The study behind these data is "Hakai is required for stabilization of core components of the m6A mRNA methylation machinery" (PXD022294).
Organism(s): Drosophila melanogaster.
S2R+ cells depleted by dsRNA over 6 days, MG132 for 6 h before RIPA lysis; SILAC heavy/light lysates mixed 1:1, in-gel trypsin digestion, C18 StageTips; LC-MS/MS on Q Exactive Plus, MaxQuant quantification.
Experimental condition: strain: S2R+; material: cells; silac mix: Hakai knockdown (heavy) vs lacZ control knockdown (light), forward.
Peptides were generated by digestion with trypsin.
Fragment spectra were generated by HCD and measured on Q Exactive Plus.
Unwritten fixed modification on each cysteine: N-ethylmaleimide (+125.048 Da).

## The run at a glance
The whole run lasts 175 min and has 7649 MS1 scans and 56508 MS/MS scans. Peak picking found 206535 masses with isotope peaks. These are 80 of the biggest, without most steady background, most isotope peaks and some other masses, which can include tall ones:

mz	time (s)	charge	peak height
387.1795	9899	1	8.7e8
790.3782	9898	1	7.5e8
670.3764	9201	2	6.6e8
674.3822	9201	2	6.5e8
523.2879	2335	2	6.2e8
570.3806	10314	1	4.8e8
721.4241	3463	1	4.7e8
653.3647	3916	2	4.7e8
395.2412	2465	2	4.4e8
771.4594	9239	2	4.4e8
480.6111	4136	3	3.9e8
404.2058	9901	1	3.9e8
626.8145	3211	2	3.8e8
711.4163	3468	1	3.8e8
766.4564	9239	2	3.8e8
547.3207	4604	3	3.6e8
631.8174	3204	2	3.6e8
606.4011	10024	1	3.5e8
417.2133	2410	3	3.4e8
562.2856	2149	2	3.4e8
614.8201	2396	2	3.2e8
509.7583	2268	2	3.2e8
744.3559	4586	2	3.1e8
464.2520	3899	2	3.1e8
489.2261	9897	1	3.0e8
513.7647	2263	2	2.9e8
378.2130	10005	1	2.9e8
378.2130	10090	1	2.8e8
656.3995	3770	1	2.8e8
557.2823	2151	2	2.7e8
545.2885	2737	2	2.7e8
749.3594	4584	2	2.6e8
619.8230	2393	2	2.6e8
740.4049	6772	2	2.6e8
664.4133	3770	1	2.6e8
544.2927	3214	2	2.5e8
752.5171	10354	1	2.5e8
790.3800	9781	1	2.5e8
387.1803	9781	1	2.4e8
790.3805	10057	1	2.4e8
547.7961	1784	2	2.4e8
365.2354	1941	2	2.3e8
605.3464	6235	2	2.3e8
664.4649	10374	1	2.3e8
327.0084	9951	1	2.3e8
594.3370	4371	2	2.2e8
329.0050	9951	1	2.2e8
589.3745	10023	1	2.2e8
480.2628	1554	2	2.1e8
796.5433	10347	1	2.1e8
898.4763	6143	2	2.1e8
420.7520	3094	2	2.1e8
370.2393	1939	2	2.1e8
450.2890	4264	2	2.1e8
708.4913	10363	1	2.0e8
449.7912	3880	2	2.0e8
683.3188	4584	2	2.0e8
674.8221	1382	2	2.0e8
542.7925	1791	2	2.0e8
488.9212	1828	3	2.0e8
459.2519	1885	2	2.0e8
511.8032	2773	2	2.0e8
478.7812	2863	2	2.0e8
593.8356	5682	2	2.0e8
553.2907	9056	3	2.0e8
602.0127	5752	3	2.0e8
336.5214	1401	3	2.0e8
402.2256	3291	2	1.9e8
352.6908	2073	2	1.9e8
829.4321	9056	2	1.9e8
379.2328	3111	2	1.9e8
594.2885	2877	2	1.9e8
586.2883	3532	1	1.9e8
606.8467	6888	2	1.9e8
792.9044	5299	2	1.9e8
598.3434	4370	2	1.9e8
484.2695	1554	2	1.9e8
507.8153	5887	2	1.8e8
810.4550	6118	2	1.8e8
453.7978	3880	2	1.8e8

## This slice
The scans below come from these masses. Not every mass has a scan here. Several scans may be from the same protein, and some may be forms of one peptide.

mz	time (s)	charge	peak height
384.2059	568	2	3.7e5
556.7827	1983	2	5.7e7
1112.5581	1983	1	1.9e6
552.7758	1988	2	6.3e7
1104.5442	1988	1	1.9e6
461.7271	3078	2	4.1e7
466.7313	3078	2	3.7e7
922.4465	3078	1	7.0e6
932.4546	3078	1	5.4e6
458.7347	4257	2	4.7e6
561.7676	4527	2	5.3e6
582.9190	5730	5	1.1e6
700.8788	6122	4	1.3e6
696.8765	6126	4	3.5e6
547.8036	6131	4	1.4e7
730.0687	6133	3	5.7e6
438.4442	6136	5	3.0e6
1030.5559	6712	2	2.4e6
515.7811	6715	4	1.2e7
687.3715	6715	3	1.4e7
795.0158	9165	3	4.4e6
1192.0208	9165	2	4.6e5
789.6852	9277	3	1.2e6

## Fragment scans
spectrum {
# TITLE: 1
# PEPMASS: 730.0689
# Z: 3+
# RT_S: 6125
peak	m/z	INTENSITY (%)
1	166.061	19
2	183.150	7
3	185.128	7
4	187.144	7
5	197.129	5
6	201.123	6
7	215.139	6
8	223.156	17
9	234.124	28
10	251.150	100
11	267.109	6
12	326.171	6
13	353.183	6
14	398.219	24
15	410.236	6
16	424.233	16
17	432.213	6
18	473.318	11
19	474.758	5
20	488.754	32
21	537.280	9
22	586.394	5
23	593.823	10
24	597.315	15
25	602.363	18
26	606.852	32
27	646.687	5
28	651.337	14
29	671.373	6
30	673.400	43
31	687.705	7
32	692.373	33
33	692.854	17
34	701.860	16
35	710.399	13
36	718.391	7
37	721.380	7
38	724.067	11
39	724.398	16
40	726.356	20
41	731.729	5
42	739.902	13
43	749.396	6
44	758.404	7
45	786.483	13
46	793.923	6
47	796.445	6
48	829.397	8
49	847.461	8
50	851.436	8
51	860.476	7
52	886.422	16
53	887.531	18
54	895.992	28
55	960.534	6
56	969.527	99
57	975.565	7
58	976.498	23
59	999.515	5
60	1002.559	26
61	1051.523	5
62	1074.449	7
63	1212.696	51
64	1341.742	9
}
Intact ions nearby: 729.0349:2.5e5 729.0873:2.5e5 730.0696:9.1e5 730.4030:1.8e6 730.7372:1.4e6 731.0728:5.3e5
Fragment assignments: {"y(4)": 473.318, "y(5)": 602.363, "y(6)": 673.400, "y(7)": 786.483, "y(8)": 887.531, "y(9)": 1002.559, "y(11)": 1212.696, "y(11)²⁺": 606.852, "y(12)": 1341.742, "y(12)²⁺": 671.373, "y(13)²⁺": 739.902, "y(14)²⁺": 796.445, "y(15)²⁺": 860.476, "y(16)²⁺": 895.992, "y(17)²⁺": 969.527, "y(17)³⁺": 646.687, "y(18)³⁺": 692.373, "b(2)": 251.150, "b(3)": 398.219, "b(5)": 597.315, "b(6)": 710.399, "b(7)": 847.461, "b(7)²⁺": 424.233, "b(8)": 976.498, "b(8)²⁺": 488.754, "b(9)²⁺": 537.280, "b(10)²⁺": 593.823, "b(11)²⁺": 651.337, "b(12)²⁺": 701.860, "b(13)²⁺": 758.404, "b(14)²⁺": 793.923, "b(12)-H2O²⁺": 692.854, "b(13)-H2O²⁺": 749.396, "a(2)": 223.156, "parent-H2O³⁺": 724.067, "parent-NH3³⁺": 724.398, "LA internal": 185.128, "TL-CO internal": 187.144, "TL-H2O internal": 197.129, "TL internal": 215.139, "HE internal": 267.109, "PID internal": 326.171}
Peptide call: LHFAQLHEPIDTLAEAVRK - 99%
Source protein: Malic enzyme (Men, Q9NIW2)

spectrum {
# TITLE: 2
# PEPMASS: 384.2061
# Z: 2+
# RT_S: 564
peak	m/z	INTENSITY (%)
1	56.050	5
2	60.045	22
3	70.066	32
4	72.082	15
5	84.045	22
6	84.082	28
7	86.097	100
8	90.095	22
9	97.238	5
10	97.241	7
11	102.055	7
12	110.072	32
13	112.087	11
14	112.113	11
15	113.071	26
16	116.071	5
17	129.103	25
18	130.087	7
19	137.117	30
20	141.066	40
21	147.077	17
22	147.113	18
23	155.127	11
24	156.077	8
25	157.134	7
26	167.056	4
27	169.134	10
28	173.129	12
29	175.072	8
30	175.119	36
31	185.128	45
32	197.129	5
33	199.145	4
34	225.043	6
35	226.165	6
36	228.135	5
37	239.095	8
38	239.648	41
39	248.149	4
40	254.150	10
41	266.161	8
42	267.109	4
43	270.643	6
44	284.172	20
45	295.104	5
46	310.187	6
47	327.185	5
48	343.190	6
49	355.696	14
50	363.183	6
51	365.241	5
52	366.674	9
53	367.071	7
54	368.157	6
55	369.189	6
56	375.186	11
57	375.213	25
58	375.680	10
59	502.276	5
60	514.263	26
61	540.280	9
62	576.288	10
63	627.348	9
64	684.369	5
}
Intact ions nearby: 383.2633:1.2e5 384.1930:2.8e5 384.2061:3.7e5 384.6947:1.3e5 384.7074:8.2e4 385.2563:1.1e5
Fragment assignments: {"y(1)": 147.113, "y(2)": 284.172, "y(4)": 514.263, "y(5)": 627.348, "y(6)": 684.369, "b(1)": 84.045, "b(2)": 141.066, "b(3)": 254.150, "y(1)-H2O": 129.103, "y(1)-NH3": 130.087, "y(2)-H2O": 266.161, "a(1)": 56.050, "a(2)": 113.071, "TEH internal": 368.157, "Imm-K-NH3": 84.082, "Imm-L/I": 86.097, "Imm-E": 102.055, "Imm-H": 110.072}
Peptide call: (+26)-GGLTEHK - 80%; or other - 20%
Source protein: Malic enzyme (Men, Q9NIW2), if the peptide is right

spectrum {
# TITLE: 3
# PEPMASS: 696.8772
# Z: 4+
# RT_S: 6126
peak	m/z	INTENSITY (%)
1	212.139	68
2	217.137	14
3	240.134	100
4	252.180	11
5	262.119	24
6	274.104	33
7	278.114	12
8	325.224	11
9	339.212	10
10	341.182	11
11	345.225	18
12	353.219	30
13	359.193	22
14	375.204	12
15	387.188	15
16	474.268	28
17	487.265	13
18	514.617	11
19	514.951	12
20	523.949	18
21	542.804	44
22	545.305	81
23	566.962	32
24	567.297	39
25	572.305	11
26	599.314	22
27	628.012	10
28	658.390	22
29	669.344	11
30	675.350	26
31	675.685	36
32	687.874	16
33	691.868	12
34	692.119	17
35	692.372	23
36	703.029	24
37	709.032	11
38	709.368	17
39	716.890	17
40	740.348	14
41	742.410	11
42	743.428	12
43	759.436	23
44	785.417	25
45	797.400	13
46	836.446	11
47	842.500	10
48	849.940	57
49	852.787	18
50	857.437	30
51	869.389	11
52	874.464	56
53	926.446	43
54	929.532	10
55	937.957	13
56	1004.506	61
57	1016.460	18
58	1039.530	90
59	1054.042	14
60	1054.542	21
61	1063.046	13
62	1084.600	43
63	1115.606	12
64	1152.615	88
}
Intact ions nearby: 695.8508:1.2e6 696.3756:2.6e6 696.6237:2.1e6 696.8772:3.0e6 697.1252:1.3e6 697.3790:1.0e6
Fragment assignments: {"y(3)": 345.225, "y(4)": 474.268, "y(5)": 545.305, "y(6)": 658.390, "y(7)": 759.436, "y(8)": 874.464, "y(10)": 1084.600, "y(10)²⁺": 542.804, "b(9)²⁺": 487.265, "b(13)²⁺": 716.890, "b(14)²⁺": 785.417, "b(14)³⁺": 523.949, "b(15)²⁺": 849.940, "b(15)³⁺": 566.962, "b(16)³⁺": 599.314, "b(18)³⁺": 675.350, "b(19)²⁺": 1063.046, "b(19)³⁺": 709.032, "y(7)-NH3": 742.410, "y(8)-NH3": 857.437, "b(19)-H2O²⁺": 1054.042, "b(19)-NH3²⁺": 1054.542, "parent-H2O⁴⁺": 691.868, "parent-NH3⁴⁺": 692.119, "b(15)³⁺ iso1": 567.297, "b(18)³⁺ iso1": 675.685, "parent-NH3⁴⁺ iso1": 692.372, "b(19)³⁺ iso1": 709.368}
Peptide call: GGLTEHKLHFAQLHEPIDTLAEAVR as its M+2 isotope - 90%
Source protein: Malic enzyme (Men, Q9NIW2)

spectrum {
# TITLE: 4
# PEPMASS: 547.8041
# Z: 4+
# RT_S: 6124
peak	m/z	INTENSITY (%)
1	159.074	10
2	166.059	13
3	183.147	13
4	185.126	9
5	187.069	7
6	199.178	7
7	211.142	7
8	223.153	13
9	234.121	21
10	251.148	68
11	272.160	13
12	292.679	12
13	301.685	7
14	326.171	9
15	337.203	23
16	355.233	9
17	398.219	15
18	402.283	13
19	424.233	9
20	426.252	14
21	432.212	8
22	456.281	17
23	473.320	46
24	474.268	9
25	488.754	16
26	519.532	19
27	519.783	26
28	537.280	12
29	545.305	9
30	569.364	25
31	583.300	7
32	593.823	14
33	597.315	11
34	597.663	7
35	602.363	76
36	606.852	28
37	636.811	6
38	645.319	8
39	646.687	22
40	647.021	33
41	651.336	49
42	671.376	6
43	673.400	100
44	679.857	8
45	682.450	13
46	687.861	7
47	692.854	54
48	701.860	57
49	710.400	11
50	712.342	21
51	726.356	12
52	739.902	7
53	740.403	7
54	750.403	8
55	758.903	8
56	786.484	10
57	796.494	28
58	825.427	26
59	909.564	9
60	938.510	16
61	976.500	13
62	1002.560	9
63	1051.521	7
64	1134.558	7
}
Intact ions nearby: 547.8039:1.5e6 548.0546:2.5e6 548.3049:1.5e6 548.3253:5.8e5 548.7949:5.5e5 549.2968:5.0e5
Same neutral mass as scan 1, in a different charge state and at about the same time. Recurring here: scan 1's y(5), y(6), y(7), y(9), y(11)²⁺, y(12)²⁺, y(13)²⁺ and y(17)³⁺.
Fragment assignments: {"y(3)": 402.283, "y(4)": 473.320, "y(5)": 602.363, "y(5)²⁺": 301.685, "y(6)": 673.400, "y(6)²⁺": 337.203, "y(7)": 786.484, "y(9)": 1002.560, "y(11)²⁺": 606.852, "y(12)²⁺": 671.376, "y(13)²⁺": 739.902, "y(16)³⁺": 597.663, "y(17)³⁺": 646.687, "y(18)⁴⁺": 519.532, "b(2)": 251.148, "b(3)": 398.219, "b(5)": 597.315, "b(6)": 710.400, "b(7)²⁺": 424.233, "b(8)": 976.500, "b(8)²⁺": 488.754, "b(8)³⁺": 326.171, "b(9)²⁺": 537.280, "b(10)²⁺": 593.823, "b(11)²⁺": 651.336, "b(12)²⁺": 701.860, "y(5)-H2O²⁺": 292.679, "b(12)-H2O²⁺": 692.854, "a(2)": 223.153, "y(18)⁴⁺ iso1": 519.783, "y(17)³⁺ iso1": 647.021, "y(13)²⁺ iso1": 740.403}
Peptide call: LHFAQLHEPIDTLAEAVRK - 99%
Source protein: Malic enzyme (Men, Q9NIW2)

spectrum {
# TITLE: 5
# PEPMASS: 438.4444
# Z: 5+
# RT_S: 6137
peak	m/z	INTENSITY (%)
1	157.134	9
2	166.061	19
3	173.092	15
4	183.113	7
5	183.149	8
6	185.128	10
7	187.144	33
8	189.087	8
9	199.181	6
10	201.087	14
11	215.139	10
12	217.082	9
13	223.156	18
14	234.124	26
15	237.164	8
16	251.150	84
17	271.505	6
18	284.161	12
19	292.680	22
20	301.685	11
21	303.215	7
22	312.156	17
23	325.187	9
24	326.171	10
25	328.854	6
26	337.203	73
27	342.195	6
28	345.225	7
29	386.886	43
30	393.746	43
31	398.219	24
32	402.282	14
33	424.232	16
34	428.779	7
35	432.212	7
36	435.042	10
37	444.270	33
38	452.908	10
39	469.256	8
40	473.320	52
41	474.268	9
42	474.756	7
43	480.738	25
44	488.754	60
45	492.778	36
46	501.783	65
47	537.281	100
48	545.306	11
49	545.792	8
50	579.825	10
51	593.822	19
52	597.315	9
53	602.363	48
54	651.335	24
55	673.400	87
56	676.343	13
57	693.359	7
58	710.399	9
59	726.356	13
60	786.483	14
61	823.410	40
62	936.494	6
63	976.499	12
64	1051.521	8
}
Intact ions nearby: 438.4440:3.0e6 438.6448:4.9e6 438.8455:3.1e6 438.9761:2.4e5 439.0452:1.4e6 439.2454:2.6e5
Same neutral mass as scan 1, at another charge and at about the same time. Shared peaks include that scan's b(8)²⁺, b(9)²⁺, b(10)²⁺, b(11)²⁺, y(4), y(5), y(6) and y(7).
Fragment assignments: {"y(2)": 303.215, "y(3)": 402.282, "y(4)": 473.320, "y(4)²⁺": 237.164, "y(5)": 602.363, "y(5)²⁺": 301.685, "y(6)": 673.400, "y(6)²⁺": 337.203, "y(7)": 786.483, "y(7)²⁺": 393.746, "y(8)²⁺": 444.270, "y(9)²⁺": 501.783, "b(2)": 251.150, "b(3)": 398.219, "b(4)": 469.256, "b(5)": 597.315, "b(6)": 710.399, "b(7)²⁺": 424.232, "b(8)": 976.499, "b(8)²⁺": 488.754, "b(8)³⁺": 326.171, "b(9)²⁺": 537.281, "b(10)²⁺": 593.822, "b(11)²⁺": 651.335, "y(5)-H2O²⁺": 292.680, "y(9)-H2O²⁺": 492.778, "a(2)": 223.156, "parent-NH3⁵⁺": 435.042, "LA-CO internal": 157.134, "AE-CO internal": 173.092, "LA internal": 185.128, "TL-CO internal": 187.144, "DT-CO internal": 189.087, "AE internal": 201.087, "TL internal": 215.139, "DT internal": 217.082}
Peptide call: LHFAQLHEPIDTLAEAVRK - 99%
Source protein: Malic enzyme (Men, Q9NIW2)

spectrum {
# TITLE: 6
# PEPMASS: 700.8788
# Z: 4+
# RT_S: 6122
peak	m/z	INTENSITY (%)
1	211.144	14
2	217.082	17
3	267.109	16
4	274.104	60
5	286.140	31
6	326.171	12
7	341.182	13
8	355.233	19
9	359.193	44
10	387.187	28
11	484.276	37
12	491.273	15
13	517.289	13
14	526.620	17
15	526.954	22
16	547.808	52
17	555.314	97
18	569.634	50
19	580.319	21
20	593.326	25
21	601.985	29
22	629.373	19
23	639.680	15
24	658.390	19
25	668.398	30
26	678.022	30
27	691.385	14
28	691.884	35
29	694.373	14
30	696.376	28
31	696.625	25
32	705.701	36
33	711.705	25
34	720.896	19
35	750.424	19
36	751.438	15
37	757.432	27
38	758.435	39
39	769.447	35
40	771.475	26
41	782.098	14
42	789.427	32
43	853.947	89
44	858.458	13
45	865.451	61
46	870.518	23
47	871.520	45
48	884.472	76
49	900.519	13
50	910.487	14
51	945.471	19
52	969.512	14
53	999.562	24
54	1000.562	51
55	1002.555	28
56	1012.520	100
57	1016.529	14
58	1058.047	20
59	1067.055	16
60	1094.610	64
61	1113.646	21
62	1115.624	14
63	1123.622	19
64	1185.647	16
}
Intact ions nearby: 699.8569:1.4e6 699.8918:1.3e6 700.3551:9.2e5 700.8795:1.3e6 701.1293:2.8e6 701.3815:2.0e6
Fragment assignments: {"y(3)": 355.233, "y(4)": 484.276, "y(5)": 555.314, "y(6)": 668.398, "y(7)": 769.447, "y(8)": 884.472, "y(10)": 1094.610, "y(10)²⁺": 547.808, "y(16)²⁺": 910.487, "y(22)³⁺": 858.458, "b(9)²⁺": 491.273, "b(13)²⁺": 720.896, "b(14)²⁺": 789.427, "b(14)³⁺": 526.620, "b(15)²⁺": 853.947, "b(15)³⁺": 569.634, "b(16)³⁺": 601.985, "b(17)³⁺": 639.680, "b(18)²⁺": 1016.529, "b(18)³⁺": 678.022, "b(19)²⁺": 1067.055, "b(19)³⁺": 711.705, "y(7)-H2O": 751.438, "b(19)-H2O²⁺": 1058.047, "parent-H2O⁴⁺": 696.376, "parent-NH3⁴⁺": 696.625, "PI internal": 211.144, "DT internal": 217.082, "EH internal": 267.109, "PID internal": 326.171, "b(14)³⁺ iso1": 526.954}
Peptide call: GGLTEHK(+8)LHFAQLHEPIDTLAEAVR(+10) - 99%
Source protein: Malic enzyme (Men, Q9NIW2)

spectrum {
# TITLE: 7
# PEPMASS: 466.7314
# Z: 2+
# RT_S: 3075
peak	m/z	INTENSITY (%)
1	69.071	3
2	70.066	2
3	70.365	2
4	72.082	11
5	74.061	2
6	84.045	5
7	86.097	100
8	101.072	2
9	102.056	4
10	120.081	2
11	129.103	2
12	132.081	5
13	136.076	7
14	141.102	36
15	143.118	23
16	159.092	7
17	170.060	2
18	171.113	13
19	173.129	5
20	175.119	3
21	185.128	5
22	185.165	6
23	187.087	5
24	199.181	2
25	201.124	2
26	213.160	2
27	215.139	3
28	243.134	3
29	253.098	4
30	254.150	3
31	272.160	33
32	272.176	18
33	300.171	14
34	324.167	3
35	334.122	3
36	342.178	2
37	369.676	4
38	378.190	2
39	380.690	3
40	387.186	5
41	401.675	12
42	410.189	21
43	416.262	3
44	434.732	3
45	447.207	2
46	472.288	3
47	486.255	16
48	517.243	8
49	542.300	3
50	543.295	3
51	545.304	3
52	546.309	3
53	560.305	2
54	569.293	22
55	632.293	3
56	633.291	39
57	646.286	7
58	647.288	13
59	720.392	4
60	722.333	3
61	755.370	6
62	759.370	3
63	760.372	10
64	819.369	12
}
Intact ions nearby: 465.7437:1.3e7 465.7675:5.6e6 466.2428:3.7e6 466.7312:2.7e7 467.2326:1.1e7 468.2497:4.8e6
Fragment assignments: {"y(1)": 185.128, "y(2)": 272.160, "y(3)": 387.186, "y(4)": 486.255, "y(5)": 633.291, "y(6)": 819.369, "y(6)²⁺": 410.189, "b(2)": 300.171, "b(3)": 447.207, "y(2)-H2O": 254.150, "y(5)-CH4SO": 569.293, "y(6)-CH4SO": 755.370, "y(6)-CH4SO²⁺": 378.190, "y(6)-NH3²⁺": 401.675, "a(2)": 272.176, "parent-CH4SO²⁺": 434.732, "WM(ox) internal": 334.122, "Imm-V": 72.082, "Imm-L/I": 86.097, "Imm-W": 159.092}
Peptide call: IWM(ox)VDSR(+10) - 99%
Source protein: Malic enzyme (Men, Q9NIW2)

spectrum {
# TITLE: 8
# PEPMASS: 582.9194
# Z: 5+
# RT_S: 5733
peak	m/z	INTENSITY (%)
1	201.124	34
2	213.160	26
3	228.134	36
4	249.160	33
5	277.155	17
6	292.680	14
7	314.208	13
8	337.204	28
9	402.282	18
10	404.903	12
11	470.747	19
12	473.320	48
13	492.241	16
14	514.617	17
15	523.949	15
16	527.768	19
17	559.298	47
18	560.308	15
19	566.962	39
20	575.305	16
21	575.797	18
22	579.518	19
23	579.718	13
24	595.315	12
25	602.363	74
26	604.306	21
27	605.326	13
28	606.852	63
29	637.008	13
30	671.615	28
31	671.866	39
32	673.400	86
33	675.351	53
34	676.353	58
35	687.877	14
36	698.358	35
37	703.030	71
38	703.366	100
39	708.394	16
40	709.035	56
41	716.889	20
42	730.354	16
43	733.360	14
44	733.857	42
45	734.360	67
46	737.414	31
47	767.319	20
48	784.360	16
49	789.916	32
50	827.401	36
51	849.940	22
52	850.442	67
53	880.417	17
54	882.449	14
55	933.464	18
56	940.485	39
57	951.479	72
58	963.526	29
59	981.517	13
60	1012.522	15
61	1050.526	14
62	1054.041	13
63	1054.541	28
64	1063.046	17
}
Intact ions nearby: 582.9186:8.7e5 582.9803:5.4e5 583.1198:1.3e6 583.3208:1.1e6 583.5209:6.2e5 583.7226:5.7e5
Relative to scan 4, this peptide measures about 722.37 Da heavier. The peaks in common include that scan's y(3), y(4), y(5), y(6), y(6)²⁺ and y(11)²⁺. Shifted by that mass, divided by the ion's charge: scan 4's b(8)²⁺ to 849.940 (b(15)²⁺ here), b(8)³⁺ to 566.962 (b(15)³⁺ here), b(11)²⁺ to 1012.522 (b(18)²⁺ here), b(12)²⁺ to 1063.046 (b(19)²⁺ here).
Fragment assignments: {"y(3)": 402.282, "y(4)": 473.320, "y(5)": 602.363, "y(6)": 673.400, "y(6)²⁺": 337.204, "y(11)²⁺": 606.852, "y(11)³⁺": 404.903, "b(3)": 228.134, "b(13)²⁺": 716.889, "b(14)³⁺": 523.949, "b(15)²⁺": 849.940, "b(15)³⁺": 566.962, "b(17)³⁺": 637.008, "b(18)²⁺": 1012.522, "b(18)³⁺": 675.351, "b(19)²⁺": 1063.046, "b(19)³⁺": 709.035, "y(5)-H2O²⁺": 292.680, "b(19)-H2O²⁺": 1054.041, "b(19)-NH3²⁺": 1054.541, "parent-NH3⁵⁺": 579.518, "parent-NH3⁵⁺ iso1": 579.718}
Peptide call: GGLTEHKLHFAQLHEPIDTLAEAVRK - 90%
Source protein: Malic enzyme (Men, Q9NIW2)

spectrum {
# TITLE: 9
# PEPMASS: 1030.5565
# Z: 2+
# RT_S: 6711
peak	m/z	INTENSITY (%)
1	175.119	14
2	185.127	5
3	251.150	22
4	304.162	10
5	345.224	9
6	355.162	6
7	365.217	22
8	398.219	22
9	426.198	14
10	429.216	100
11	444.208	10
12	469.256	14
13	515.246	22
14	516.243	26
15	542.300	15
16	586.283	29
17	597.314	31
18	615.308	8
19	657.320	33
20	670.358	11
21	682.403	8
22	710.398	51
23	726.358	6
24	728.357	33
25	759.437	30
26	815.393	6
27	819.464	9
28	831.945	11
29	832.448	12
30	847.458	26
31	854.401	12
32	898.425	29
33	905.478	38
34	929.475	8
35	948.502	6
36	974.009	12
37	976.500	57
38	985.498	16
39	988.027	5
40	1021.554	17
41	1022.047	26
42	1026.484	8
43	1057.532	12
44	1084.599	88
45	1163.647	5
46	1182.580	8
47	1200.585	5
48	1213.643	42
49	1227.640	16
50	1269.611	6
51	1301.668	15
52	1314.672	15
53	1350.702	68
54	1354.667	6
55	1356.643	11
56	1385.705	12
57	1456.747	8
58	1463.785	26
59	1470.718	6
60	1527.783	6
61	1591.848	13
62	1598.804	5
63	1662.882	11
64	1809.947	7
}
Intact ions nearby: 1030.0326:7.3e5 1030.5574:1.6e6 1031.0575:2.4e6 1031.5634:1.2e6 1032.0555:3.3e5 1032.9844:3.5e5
Compared with scan 1, this peptide measures about 128.09 Da lighter. The peaks in common include scan 1's b(2), b(3), b(5), b(6), b(7) and b(8). Shifted by that mass, divided by the ion's charge: scan 1's y(4) to 345.224 (y(3) here), y(8) to 759.437 (y(7) here), y(11) to 1084.599 (y(10) here), y(12) to 1213.643 (y(11) here), y(16)²⁺ to 831.945 (y(15)²⁺ here).
Fragment assignments: {"y(1)": 175.119, "y(3)": 345.224, "y(7)": 759.437, "y(10)": 1084.599, "y(11)": 1213.643, "y(12)": 1350.702, "y(13)": 1463.785, "y(14)": 1591.848, "y(15)": 1662.882, "y(15)²⁺": 831.945, "y(16)": 1809.947, "y(16)²⁺": 905.478, "y(17)²⁺": 974.009, "b(2)": 251.150, "b(3)": 398.219, "b(4)": 469.256, "b(5)": 597.314, "b(6)": 710.398, "b(7)": 847.458, "b(8)": 976.500, "b(11)": 1301.668, "a(6)": 682.403, "a(7)": 819.464, "a(8)": 948.502, "parent-H2O²⁺": 1021.554, "LA internal": 185.127, "y(15)²⁺ iso1": 832.448, "parent-H2O²⁺ iso1": 1022.047}
Peptide call: LHFAQLHEPIDTLAEAVR - 99%
Source protein: Malic enzyme (Men, Q9NIW2)
Probably mixed in: TITFQLSSGVQPGEVPDER/2 at m/z 1030.53, with y(2) 304.162, y(4) 516.243, y(5) 615.308, y(8) 898.425, y(9) 1026.484, y(11) 1182.580, y(12) 1269.611, y(13) 1356.643

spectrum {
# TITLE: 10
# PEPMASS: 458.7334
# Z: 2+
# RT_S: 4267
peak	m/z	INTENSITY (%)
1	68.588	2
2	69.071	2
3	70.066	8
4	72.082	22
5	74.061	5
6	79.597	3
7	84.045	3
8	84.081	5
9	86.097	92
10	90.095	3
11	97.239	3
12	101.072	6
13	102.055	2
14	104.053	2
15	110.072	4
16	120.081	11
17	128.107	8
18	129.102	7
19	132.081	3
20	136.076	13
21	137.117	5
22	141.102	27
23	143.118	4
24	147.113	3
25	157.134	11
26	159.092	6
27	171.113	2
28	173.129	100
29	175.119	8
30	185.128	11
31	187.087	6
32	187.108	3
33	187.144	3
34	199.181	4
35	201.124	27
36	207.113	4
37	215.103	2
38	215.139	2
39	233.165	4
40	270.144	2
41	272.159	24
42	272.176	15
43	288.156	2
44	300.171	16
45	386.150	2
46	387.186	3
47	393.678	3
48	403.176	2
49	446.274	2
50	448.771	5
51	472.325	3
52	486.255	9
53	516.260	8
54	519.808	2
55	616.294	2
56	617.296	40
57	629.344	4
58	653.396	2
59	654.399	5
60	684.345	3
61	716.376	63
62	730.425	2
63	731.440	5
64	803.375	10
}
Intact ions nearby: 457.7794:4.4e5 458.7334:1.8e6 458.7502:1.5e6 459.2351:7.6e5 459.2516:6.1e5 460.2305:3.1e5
Against scan 7, the neutral mass is about 16.00 Da lighter. Shared peaks include scan 7's b(2), y(1), y(2), y(3) and y(4). Moved by the same mass: scan 7's y(5) to 617.296, y(6) to 803.375.
Fragment assignments: {"y(1)": 185.128, "y(2)": 272.159, "y(3)": 387.186, "y(4)": 486.255, "y(5)": 617.296, "y(6)": 803.375, "b(2)": 300.171, "y(6)-NH3²⁺": 393.678, "a(2)": 272.176, "Imm-V": 72.082, "Imm-L/I": 86.097, "Imm-M": 104.053, "Imm-W": 159.092}
Peptide call: IWMVDSR(+10) - 99%
Source protein: Malic enzyme (Men, Q9NIW2)

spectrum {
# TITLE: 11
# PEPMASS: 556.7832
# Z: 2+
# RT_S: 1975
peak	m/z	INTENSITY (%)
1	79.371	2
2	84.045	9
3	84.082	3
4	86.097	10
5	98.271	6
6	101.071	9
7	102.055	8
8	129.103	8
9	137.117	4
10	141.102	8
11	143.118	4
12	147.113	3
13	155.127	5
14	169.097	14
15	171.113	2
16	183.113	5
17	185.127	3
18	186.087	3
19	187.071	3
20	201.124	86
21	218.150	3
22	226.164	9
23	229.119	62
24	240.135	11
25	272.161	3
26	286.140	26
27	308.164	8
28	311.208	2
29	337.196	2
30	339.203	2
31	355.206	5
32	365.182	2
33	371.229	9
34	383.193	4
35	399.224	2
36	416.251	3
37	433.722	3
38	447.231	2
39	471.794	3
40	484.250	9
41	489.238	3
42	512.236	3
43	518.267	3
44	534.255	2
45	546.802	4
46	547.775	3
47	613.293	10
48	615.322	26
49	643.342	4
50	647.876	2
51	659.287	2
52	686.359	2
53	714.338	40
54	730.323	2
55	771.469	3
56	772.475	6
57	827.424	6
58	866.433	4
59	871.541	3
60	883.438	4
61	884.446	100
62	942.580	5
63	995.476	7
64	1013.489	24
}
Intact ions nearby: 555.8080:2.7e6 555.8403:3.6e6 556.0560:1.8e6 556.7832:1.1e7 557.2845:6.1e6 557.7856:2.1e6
Fragment assignments: {"y(1)": 155.127, "y(2)": 226.164, "y(3)": 355.206, "y(4)": 484.250, "y(5)": 613.293, "y(6)": 714.338, "y(7)": 827.424, "y(8)": 884.446, "y(9)": 1013.489, "b(2)": 229.119, "b(3)": 286.140, "b(4)": 399.224, "y(1)-H2O": 137.117, "y(3)-H2O": 337.196, "y(8)-H2O": 866.433, "y(8)-H2O²⁺": 433.722, "y(9)-H2O": 995.476, "a(2)": 201.124, "a(4)": 371.229, "parent-H2O²⁺": 547.775, "GL-CO internal": 143.118, "GL internal": 171.113, "EG internal": 187.071, "GLT internal": 272.161, "Imm-E-H2O": 84.045, "Imm-L/I": 86.097, "Imm-E": 102.055}
Peptide call: VEGLTEEEAK(+8) - 99%
Source protein: Malic enzyme (Men, Q9NIW2)

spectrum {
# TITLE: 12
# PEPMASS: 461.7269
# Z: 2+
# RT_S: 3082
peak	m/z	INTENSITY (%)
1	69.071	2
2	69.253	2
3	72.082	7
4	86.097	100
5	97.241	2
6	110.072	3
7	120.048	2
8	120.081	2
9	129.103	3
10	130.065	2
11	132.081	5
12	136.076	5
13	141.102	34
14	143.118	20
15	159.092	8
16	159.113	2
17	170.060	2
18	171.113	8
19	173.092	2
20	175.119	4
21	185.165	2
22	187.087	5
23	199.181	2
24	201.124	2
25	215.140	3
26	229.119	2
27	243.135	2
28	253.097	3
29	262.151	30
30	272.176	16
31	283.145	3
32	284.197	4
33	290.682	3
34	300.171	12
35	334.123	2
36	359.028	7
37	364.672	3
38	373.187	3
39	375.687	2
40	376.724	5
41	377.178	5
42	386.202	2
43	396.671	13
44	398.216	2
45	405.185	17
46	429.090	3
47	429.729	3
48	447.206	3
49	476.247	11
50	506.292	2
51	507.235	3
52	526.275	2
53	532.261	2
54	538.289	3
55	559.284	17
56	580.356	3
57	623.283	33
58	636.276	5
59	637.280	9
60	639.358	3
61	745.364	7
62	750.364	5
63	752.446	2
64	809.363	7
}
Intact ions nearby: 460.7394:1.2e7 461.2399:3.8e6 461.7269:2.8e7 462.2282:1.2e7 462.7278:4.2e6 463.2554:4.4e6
Compared with scan 7, this peptide measures about 10.01 Da lighter. Recurring here: that scan's b(2) and b(3). Moved by the same mass: that scan's y(1) to 175.119, y(2) to 262.151, y(3) to 377.178, y(4) to 476.247, y(5) to 623.283.
Fragment assignments: {"y(1)": 175.119, "y(2)": 262.151, "y(3)": 377.178, "y(4)": 476.247, "y(5)": 623.283, "y(6)": 809.363, "y(6)²⁺": 405.185, "b(2)": 300.171, "b(3)": 447.206, "y(5)-CH4SO": 559.284, "y(6)-CH4SO": 745.364, "y(6)-CH4SO²⁺": 373.187, "y(6)-NH3²⁺": 396.671, "a(2)": 272.176, "parent-CH4SO²⁺": 429.729, "WM(ox) internal": 334.123, "Imm-V": 72.082, "Imm-L/I": 86.097, "Imm-W": 159.092}
Peptide call: IWM(ox)VDSR - 99%
Source protein: Malic enzyme (Men, Q9NIW2)

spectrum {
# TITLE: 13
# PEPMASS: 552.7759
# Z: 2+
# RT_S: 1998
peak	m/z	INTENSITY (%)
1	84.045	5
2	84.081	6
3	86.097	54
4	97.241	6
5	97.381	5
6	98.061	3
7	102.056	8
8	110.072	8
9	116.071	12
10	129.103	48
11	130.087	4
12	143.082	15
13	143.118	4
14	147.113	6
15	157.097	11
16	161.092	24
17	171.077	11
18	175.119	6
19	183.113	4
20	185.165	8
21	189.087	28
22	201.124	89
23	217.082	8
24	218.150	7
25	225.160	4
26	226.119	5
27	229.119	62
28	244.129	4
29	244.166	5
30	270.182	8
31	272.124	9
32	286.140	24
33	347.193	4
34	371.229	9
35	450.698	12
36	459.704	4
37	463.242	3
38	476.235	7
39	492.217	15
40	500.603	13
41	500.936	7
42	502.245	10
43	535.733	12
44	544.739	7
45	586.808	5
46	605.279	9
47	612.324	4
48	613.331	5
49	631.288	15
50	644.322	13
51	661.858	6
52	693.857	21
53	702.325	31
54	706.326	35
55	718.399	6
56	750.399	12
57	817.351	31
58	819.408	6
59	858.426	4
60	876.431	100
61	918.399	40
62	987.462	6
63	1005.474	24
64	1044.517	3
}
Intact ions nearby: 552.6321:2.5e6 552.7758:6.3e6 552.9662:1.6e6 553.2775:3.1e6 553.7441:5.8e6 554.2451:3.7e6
Against scan 11, this peptide measures about 8.01 Da lighter. Shared peaks include that scan's b(2) and b(3). Moved by the same mass: that scan's y(1) to 147.113, y(2) to 218.150, y(3) to 347.193, y(4) to 476.235, y(5) to 605.279.
Fragment assignments: {"y(1)": 147.113, "y(2)": 218.150, "y(3)": 347.193, "y(4)": 476.235, "y(5)": 605.279, "y(6)": 706.326, "y(7)": 819.408, "y(8)": 876.431, "y(9)": 1005.474, "b(2)": 229.119, "b(3)": 286.140, "y(1)-H2O": 129.103, "y(1)-NH3": 130.087, "y(8)-H2O": 858.426, "y(9)-H2O": 987.462, "a(2)": 201.124, "Imm-E-H2O": 84.045, "Imm-K-NH3": 84.081, "Imm-L/I": 86.097, "Imm-E": 102.056}
Peptide call: VEGLTEEEAK - 99%
Source protein: Malic enzyme (Men, Q9NIW2)
Probably mixed in: STTDAECVR/2 at m/z 553.74, with y(1) 175.119, b(2) 189.087, y(3) 502.245, y(4) 631.288, y(5) 702.325, y(6) 817.351, y(7) 918.399

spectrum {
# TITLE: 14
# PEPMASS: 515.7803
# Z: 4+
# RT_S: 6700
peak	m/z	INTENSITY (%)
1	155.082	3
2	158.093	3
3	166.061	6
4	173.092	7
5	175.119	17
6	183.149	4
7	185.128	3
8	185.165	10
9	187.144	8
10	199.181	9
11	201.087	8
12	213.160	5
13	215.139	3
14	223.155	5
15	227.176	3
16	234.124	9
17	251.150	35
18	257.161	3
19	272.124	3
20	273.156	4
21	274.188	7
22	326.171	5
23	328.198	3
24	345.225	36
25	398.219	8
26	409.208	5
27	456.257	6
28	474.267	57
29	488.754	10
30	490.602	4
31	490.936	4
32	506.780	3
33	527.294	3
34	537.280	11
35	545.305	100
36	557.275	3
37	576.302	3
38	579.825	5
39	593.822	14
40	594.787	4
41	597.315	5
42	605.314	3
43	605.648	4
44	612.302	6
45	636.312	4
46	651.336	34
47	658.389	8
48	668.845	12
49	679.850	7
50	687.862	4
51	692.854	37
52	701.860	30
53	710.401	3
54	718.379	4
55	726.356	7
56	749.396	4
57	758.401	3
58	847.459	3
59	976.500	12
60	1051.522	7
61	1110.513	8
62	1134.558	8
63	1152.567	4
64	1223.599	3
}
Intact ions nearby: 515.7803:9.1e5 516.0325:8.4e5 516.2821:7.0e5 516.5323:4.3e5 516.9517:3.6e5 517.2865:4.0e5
Same neutral mass as scan 9, in a different charge state and at about the same time. The peaks in common include scan 9's b(2), b(3), b(5), b(6), b(7), b(8), y(1) and y(3).
Fragment assignments: {"y(1)": 175.119, "y(2)": 274.188, "y(3)": 345.225, "y(4)": 474.267, "y(5)": 545.305, "y(5)²⁺": 273.156, "y(6)": 658.389, "b(2)": 251.150, "b(3)": 398.219, "b(5)": 597.315, "b(6)": 710.401, "b(7)": 847.459, "b(8)": 976.500, "b(8)²⁺": 488.754, "b(8)³⁺": 326.171, "b(9)²⁺": 537.280, "b(10)²⁺": 593.822, "b(11)²⁺": 651.336, "b(12)²⁺": 701.860, "b(13)²⁺": 758.401, "y(1)-NH3": 158.093, "y(2)-NH3": 257.161, "y(3)-NH3": 328.198, "y(4)-H2O": 456.257, "y(5)-H2O": 527.294, "b(12)-H2O²⁺": 692.854, "b(13)-H2O²⁺": 749.396, "a(2)": 223.155, "AE-CO internal": 173.092, "LA internal": 185.128, "TL-CO internal": 187.144, "AE internal": 201.087, "TL internal": 215.139, "AEA internal": 272.124}
Peptide call: LHFAQLHEPIDTLAEAVR - 99%
Source protein: Malic enzyme (Men, Q9NIW2)

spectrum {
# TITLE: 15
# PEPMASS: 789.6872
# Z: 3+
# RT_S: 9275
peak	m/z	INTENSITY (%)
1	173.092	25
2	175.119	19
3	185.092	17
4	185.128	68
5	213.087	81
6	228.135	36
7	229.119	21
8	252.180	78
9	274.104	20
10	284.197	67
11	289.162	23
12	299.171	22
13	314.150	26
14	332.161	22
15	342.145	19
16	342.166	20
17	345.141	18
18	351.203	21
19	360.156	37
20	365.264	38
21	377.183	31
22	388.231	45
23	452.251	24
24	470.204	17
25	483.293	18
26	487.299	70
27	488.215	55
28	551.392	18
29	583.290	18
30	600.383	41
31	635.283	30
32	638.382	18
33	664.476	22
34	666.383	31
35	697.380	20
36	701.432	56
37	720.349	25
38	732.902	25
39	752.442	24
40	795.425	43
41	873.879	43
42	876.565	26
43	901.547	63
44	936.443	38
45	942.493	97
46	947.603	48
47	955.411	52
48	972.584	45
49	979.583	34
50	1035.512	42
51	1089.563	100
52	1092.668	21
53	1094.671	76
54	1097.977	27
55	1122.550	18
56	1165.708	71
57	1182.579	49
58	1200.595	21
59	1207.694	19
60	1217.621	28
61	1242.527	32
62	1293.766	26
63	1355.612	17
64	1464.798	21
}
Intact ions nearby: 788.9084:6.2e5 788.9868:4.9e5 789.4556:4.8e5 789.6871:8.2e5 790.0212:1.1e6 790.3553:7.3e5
Fragment assignments: {"y(1)": 185.128, "y(2)": 284.197, "y(4)": 583.290, "y(5)": 720.349, "y(9)": 1242.527, "y(10)": 1355.612, "y(13)²⁺": 873.879, "y(14)²⁺": 955.411, "y(17)²⁺": 1097.977, "b(2)": 173.092, "b(4)": 345.141}
Peptide call: ATGDLYDEFIDEFMHACVR(+10) - 99%
Source protein: Malic enzyme (Men, Q9NIW2)

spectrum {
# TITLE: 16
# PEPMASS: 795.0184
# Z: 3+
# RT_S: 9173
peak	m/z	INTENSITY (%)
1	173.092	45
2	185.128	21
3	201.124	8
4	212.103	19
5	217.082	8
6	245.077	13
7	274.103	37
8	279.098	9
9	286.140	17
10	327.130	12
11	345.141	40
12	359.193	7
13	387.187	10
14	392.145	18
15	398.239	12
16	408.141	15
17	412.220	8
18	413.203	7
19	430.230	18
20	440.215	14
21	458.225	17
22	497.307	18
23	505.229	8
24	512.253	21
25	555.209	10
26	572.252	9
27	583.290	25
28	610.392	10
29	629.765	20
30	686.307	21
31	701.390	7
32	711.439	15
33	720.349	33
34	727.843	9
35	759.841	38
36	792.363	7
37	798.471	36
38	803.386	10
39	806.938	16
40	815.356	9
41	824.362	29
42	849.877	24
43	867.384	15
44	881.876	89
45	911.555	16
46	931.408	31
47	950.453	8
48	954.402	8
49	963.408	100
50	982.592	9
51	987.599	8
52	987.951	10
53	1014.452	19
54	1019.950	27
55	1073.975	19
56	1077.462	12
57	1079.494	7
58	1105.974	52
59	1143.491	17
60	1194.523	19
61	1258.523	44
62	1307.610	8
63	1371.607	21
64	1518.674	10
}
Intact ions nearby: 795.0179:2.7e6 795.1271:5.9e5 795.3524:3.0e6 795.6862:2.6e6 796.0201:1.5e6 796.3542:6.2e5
Compared with scan 15, this peptide measures about 15.99 Da heavier. Shared peaks include scan 15's b(2), b(4), y(1), y(4) and y(5). Shifted by that mass, divided by the ion's charge: that scan's y(9) to 1258.523, y(10) to 1371.607, y(13)²⁺ to 881.876, y(14)²⁺ to 963.408, y(17)²⁺ to 1105.974.
Fragment assignments: {"y(1)": 185.128, "y(3)": 512.253, "y(4)": 583.290, "y(5)": 720.349, "y(6)": 867.384, "y(7)": 1014.452, "y(8)": 1143.491, "y(8)²⁺": 572.252, "y(9)": 1258.523, "y(9)²⁺": 629.765, "y(10)": 1371.607, "y(10)²⁺": 686.307, "y(11)": 1518.674, "y(11)²⁺": 759.841, "y(12)²⁺": 824.362, "y(13)²⁺": 881.876, "y(14)²⁺": 963.408, "y(15)²⁺": 1019.950, "y(16)²⁺": 1077.462, "y(17)²⁺": 1105.974, "b(2)": 173.092, "b(4)": 345.141, "b(5)": 458.225, "y(6)-CH4SO": 803.386, "y(7)-CH4SO": 950.453, "y(8)-CH4SO": 1079.494, "y(9)-CH4SO": 1194.523, "y(10)-CH4SO": 1307.610, "y(11)-CH4SO²⁺": 727.843, "y(12)-CH4SO²⁺": 792.363, "y(12)-H2O²⁺": 815.356, "y(13)-CH4SO²⁺": 849.877, "y(14)-CH4SO²⁺": 931.408, "y(14)-H2O²⁺": 954.402, "y(15)-CH4SO²⁺": 987.951, "y(17)-CH4SO²⁺": 1073.975, "b(3)-H2O": 212.103, "b(4)-H2O": 327.130, "b(5)-H2O": 440.215, "a(5)": 430.230, "DE-CO internal": 217.082, "DE internal": 245.077, "TGD internal": 274.103, "YD internal": 279.098, "GDL internal": 286.140, "TGDL internal": 387.187, "DEF internal": 392.145, "YDE internal": 408.141, "DEFI internal": 505.229, "YDEF internal": 555.209}
Peptide call: ATGDLYDEFIDEFM(ox)HACVR(+10) - 99%
Source protein: Malic enzyme (Men, Q9NIW2)

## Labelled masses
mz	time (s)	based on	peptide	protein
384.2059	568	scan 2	(+26)-GGLTEHK (uncertain)	Men, if the peptide is right
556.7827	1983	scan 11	VEGLTEEEAK(+8)	Men
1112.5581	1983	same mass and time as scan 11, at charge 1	VEGLTEEEAK(+8)	Men
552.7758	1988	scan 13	VEGLTEEEAK	Men
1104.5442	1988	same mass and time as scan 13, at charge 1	VEGLTEEEAK	Men
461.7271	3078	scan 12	IWM(ox)VDSR	Men
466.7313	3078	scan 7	IWM(ox)VDSR(+10)	Men
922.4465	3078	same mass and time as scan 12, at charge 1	IWM(ox)VDSR	Men
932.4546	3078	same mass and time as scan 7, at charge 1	IWM(ox)VDSR(+10)	Men
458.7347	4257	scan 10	IWMVDSR(+10)	Men
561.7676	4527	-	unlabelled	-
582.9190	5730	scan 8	GGLTEHKLHFAQLHEPIDTLAEAVRK	Men
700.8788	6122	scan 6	GGLTEHK(+8)LHFAQLHEPIDTLAEAVR(+10)	Men
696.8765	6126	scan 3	GGLTEHKLHFAQLHEPIDTLAEAVR as its M+2 isotope	Men
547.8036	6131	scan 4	LHFAQLHEPIDTLAEAVRK	Men
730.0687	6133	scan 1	LHFAQLHEPIDTLAEAVRK	Men
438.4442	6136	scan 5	LHFAQLHEPIDTLAEAVRK	Men
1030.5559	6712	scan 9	LHFAQLHEPIDTLAEAVR	Men
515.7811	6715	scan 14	LHFAQLHEPIDTLAEAVR	Men
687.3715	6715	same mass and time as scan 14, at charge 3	LHFAQLHEPIDTLAEAVR	Men
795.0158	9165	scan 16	ATGDLYDEFIDEFM(ox)HACVR(+10)	Men
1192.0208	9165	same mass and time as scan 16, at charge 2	ATGDLYDEFIDEFM(ox)HACVR(+10)	Men
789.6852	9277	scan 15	ATGDLYDEFIDEFMHACVR(+10)	Men

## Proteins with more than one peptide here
- Scans 1, 3, 4, 5, 6, 7, 8, 9, 10, 11, 12, 13, 14, 15 and 16: 7 peptides of Malic enzyme (Men, Q9NIW2). These scans cover residues 419-437, 522-531, 534-540 and 550-575 of its 763 residues. Scan 2 may belong here too.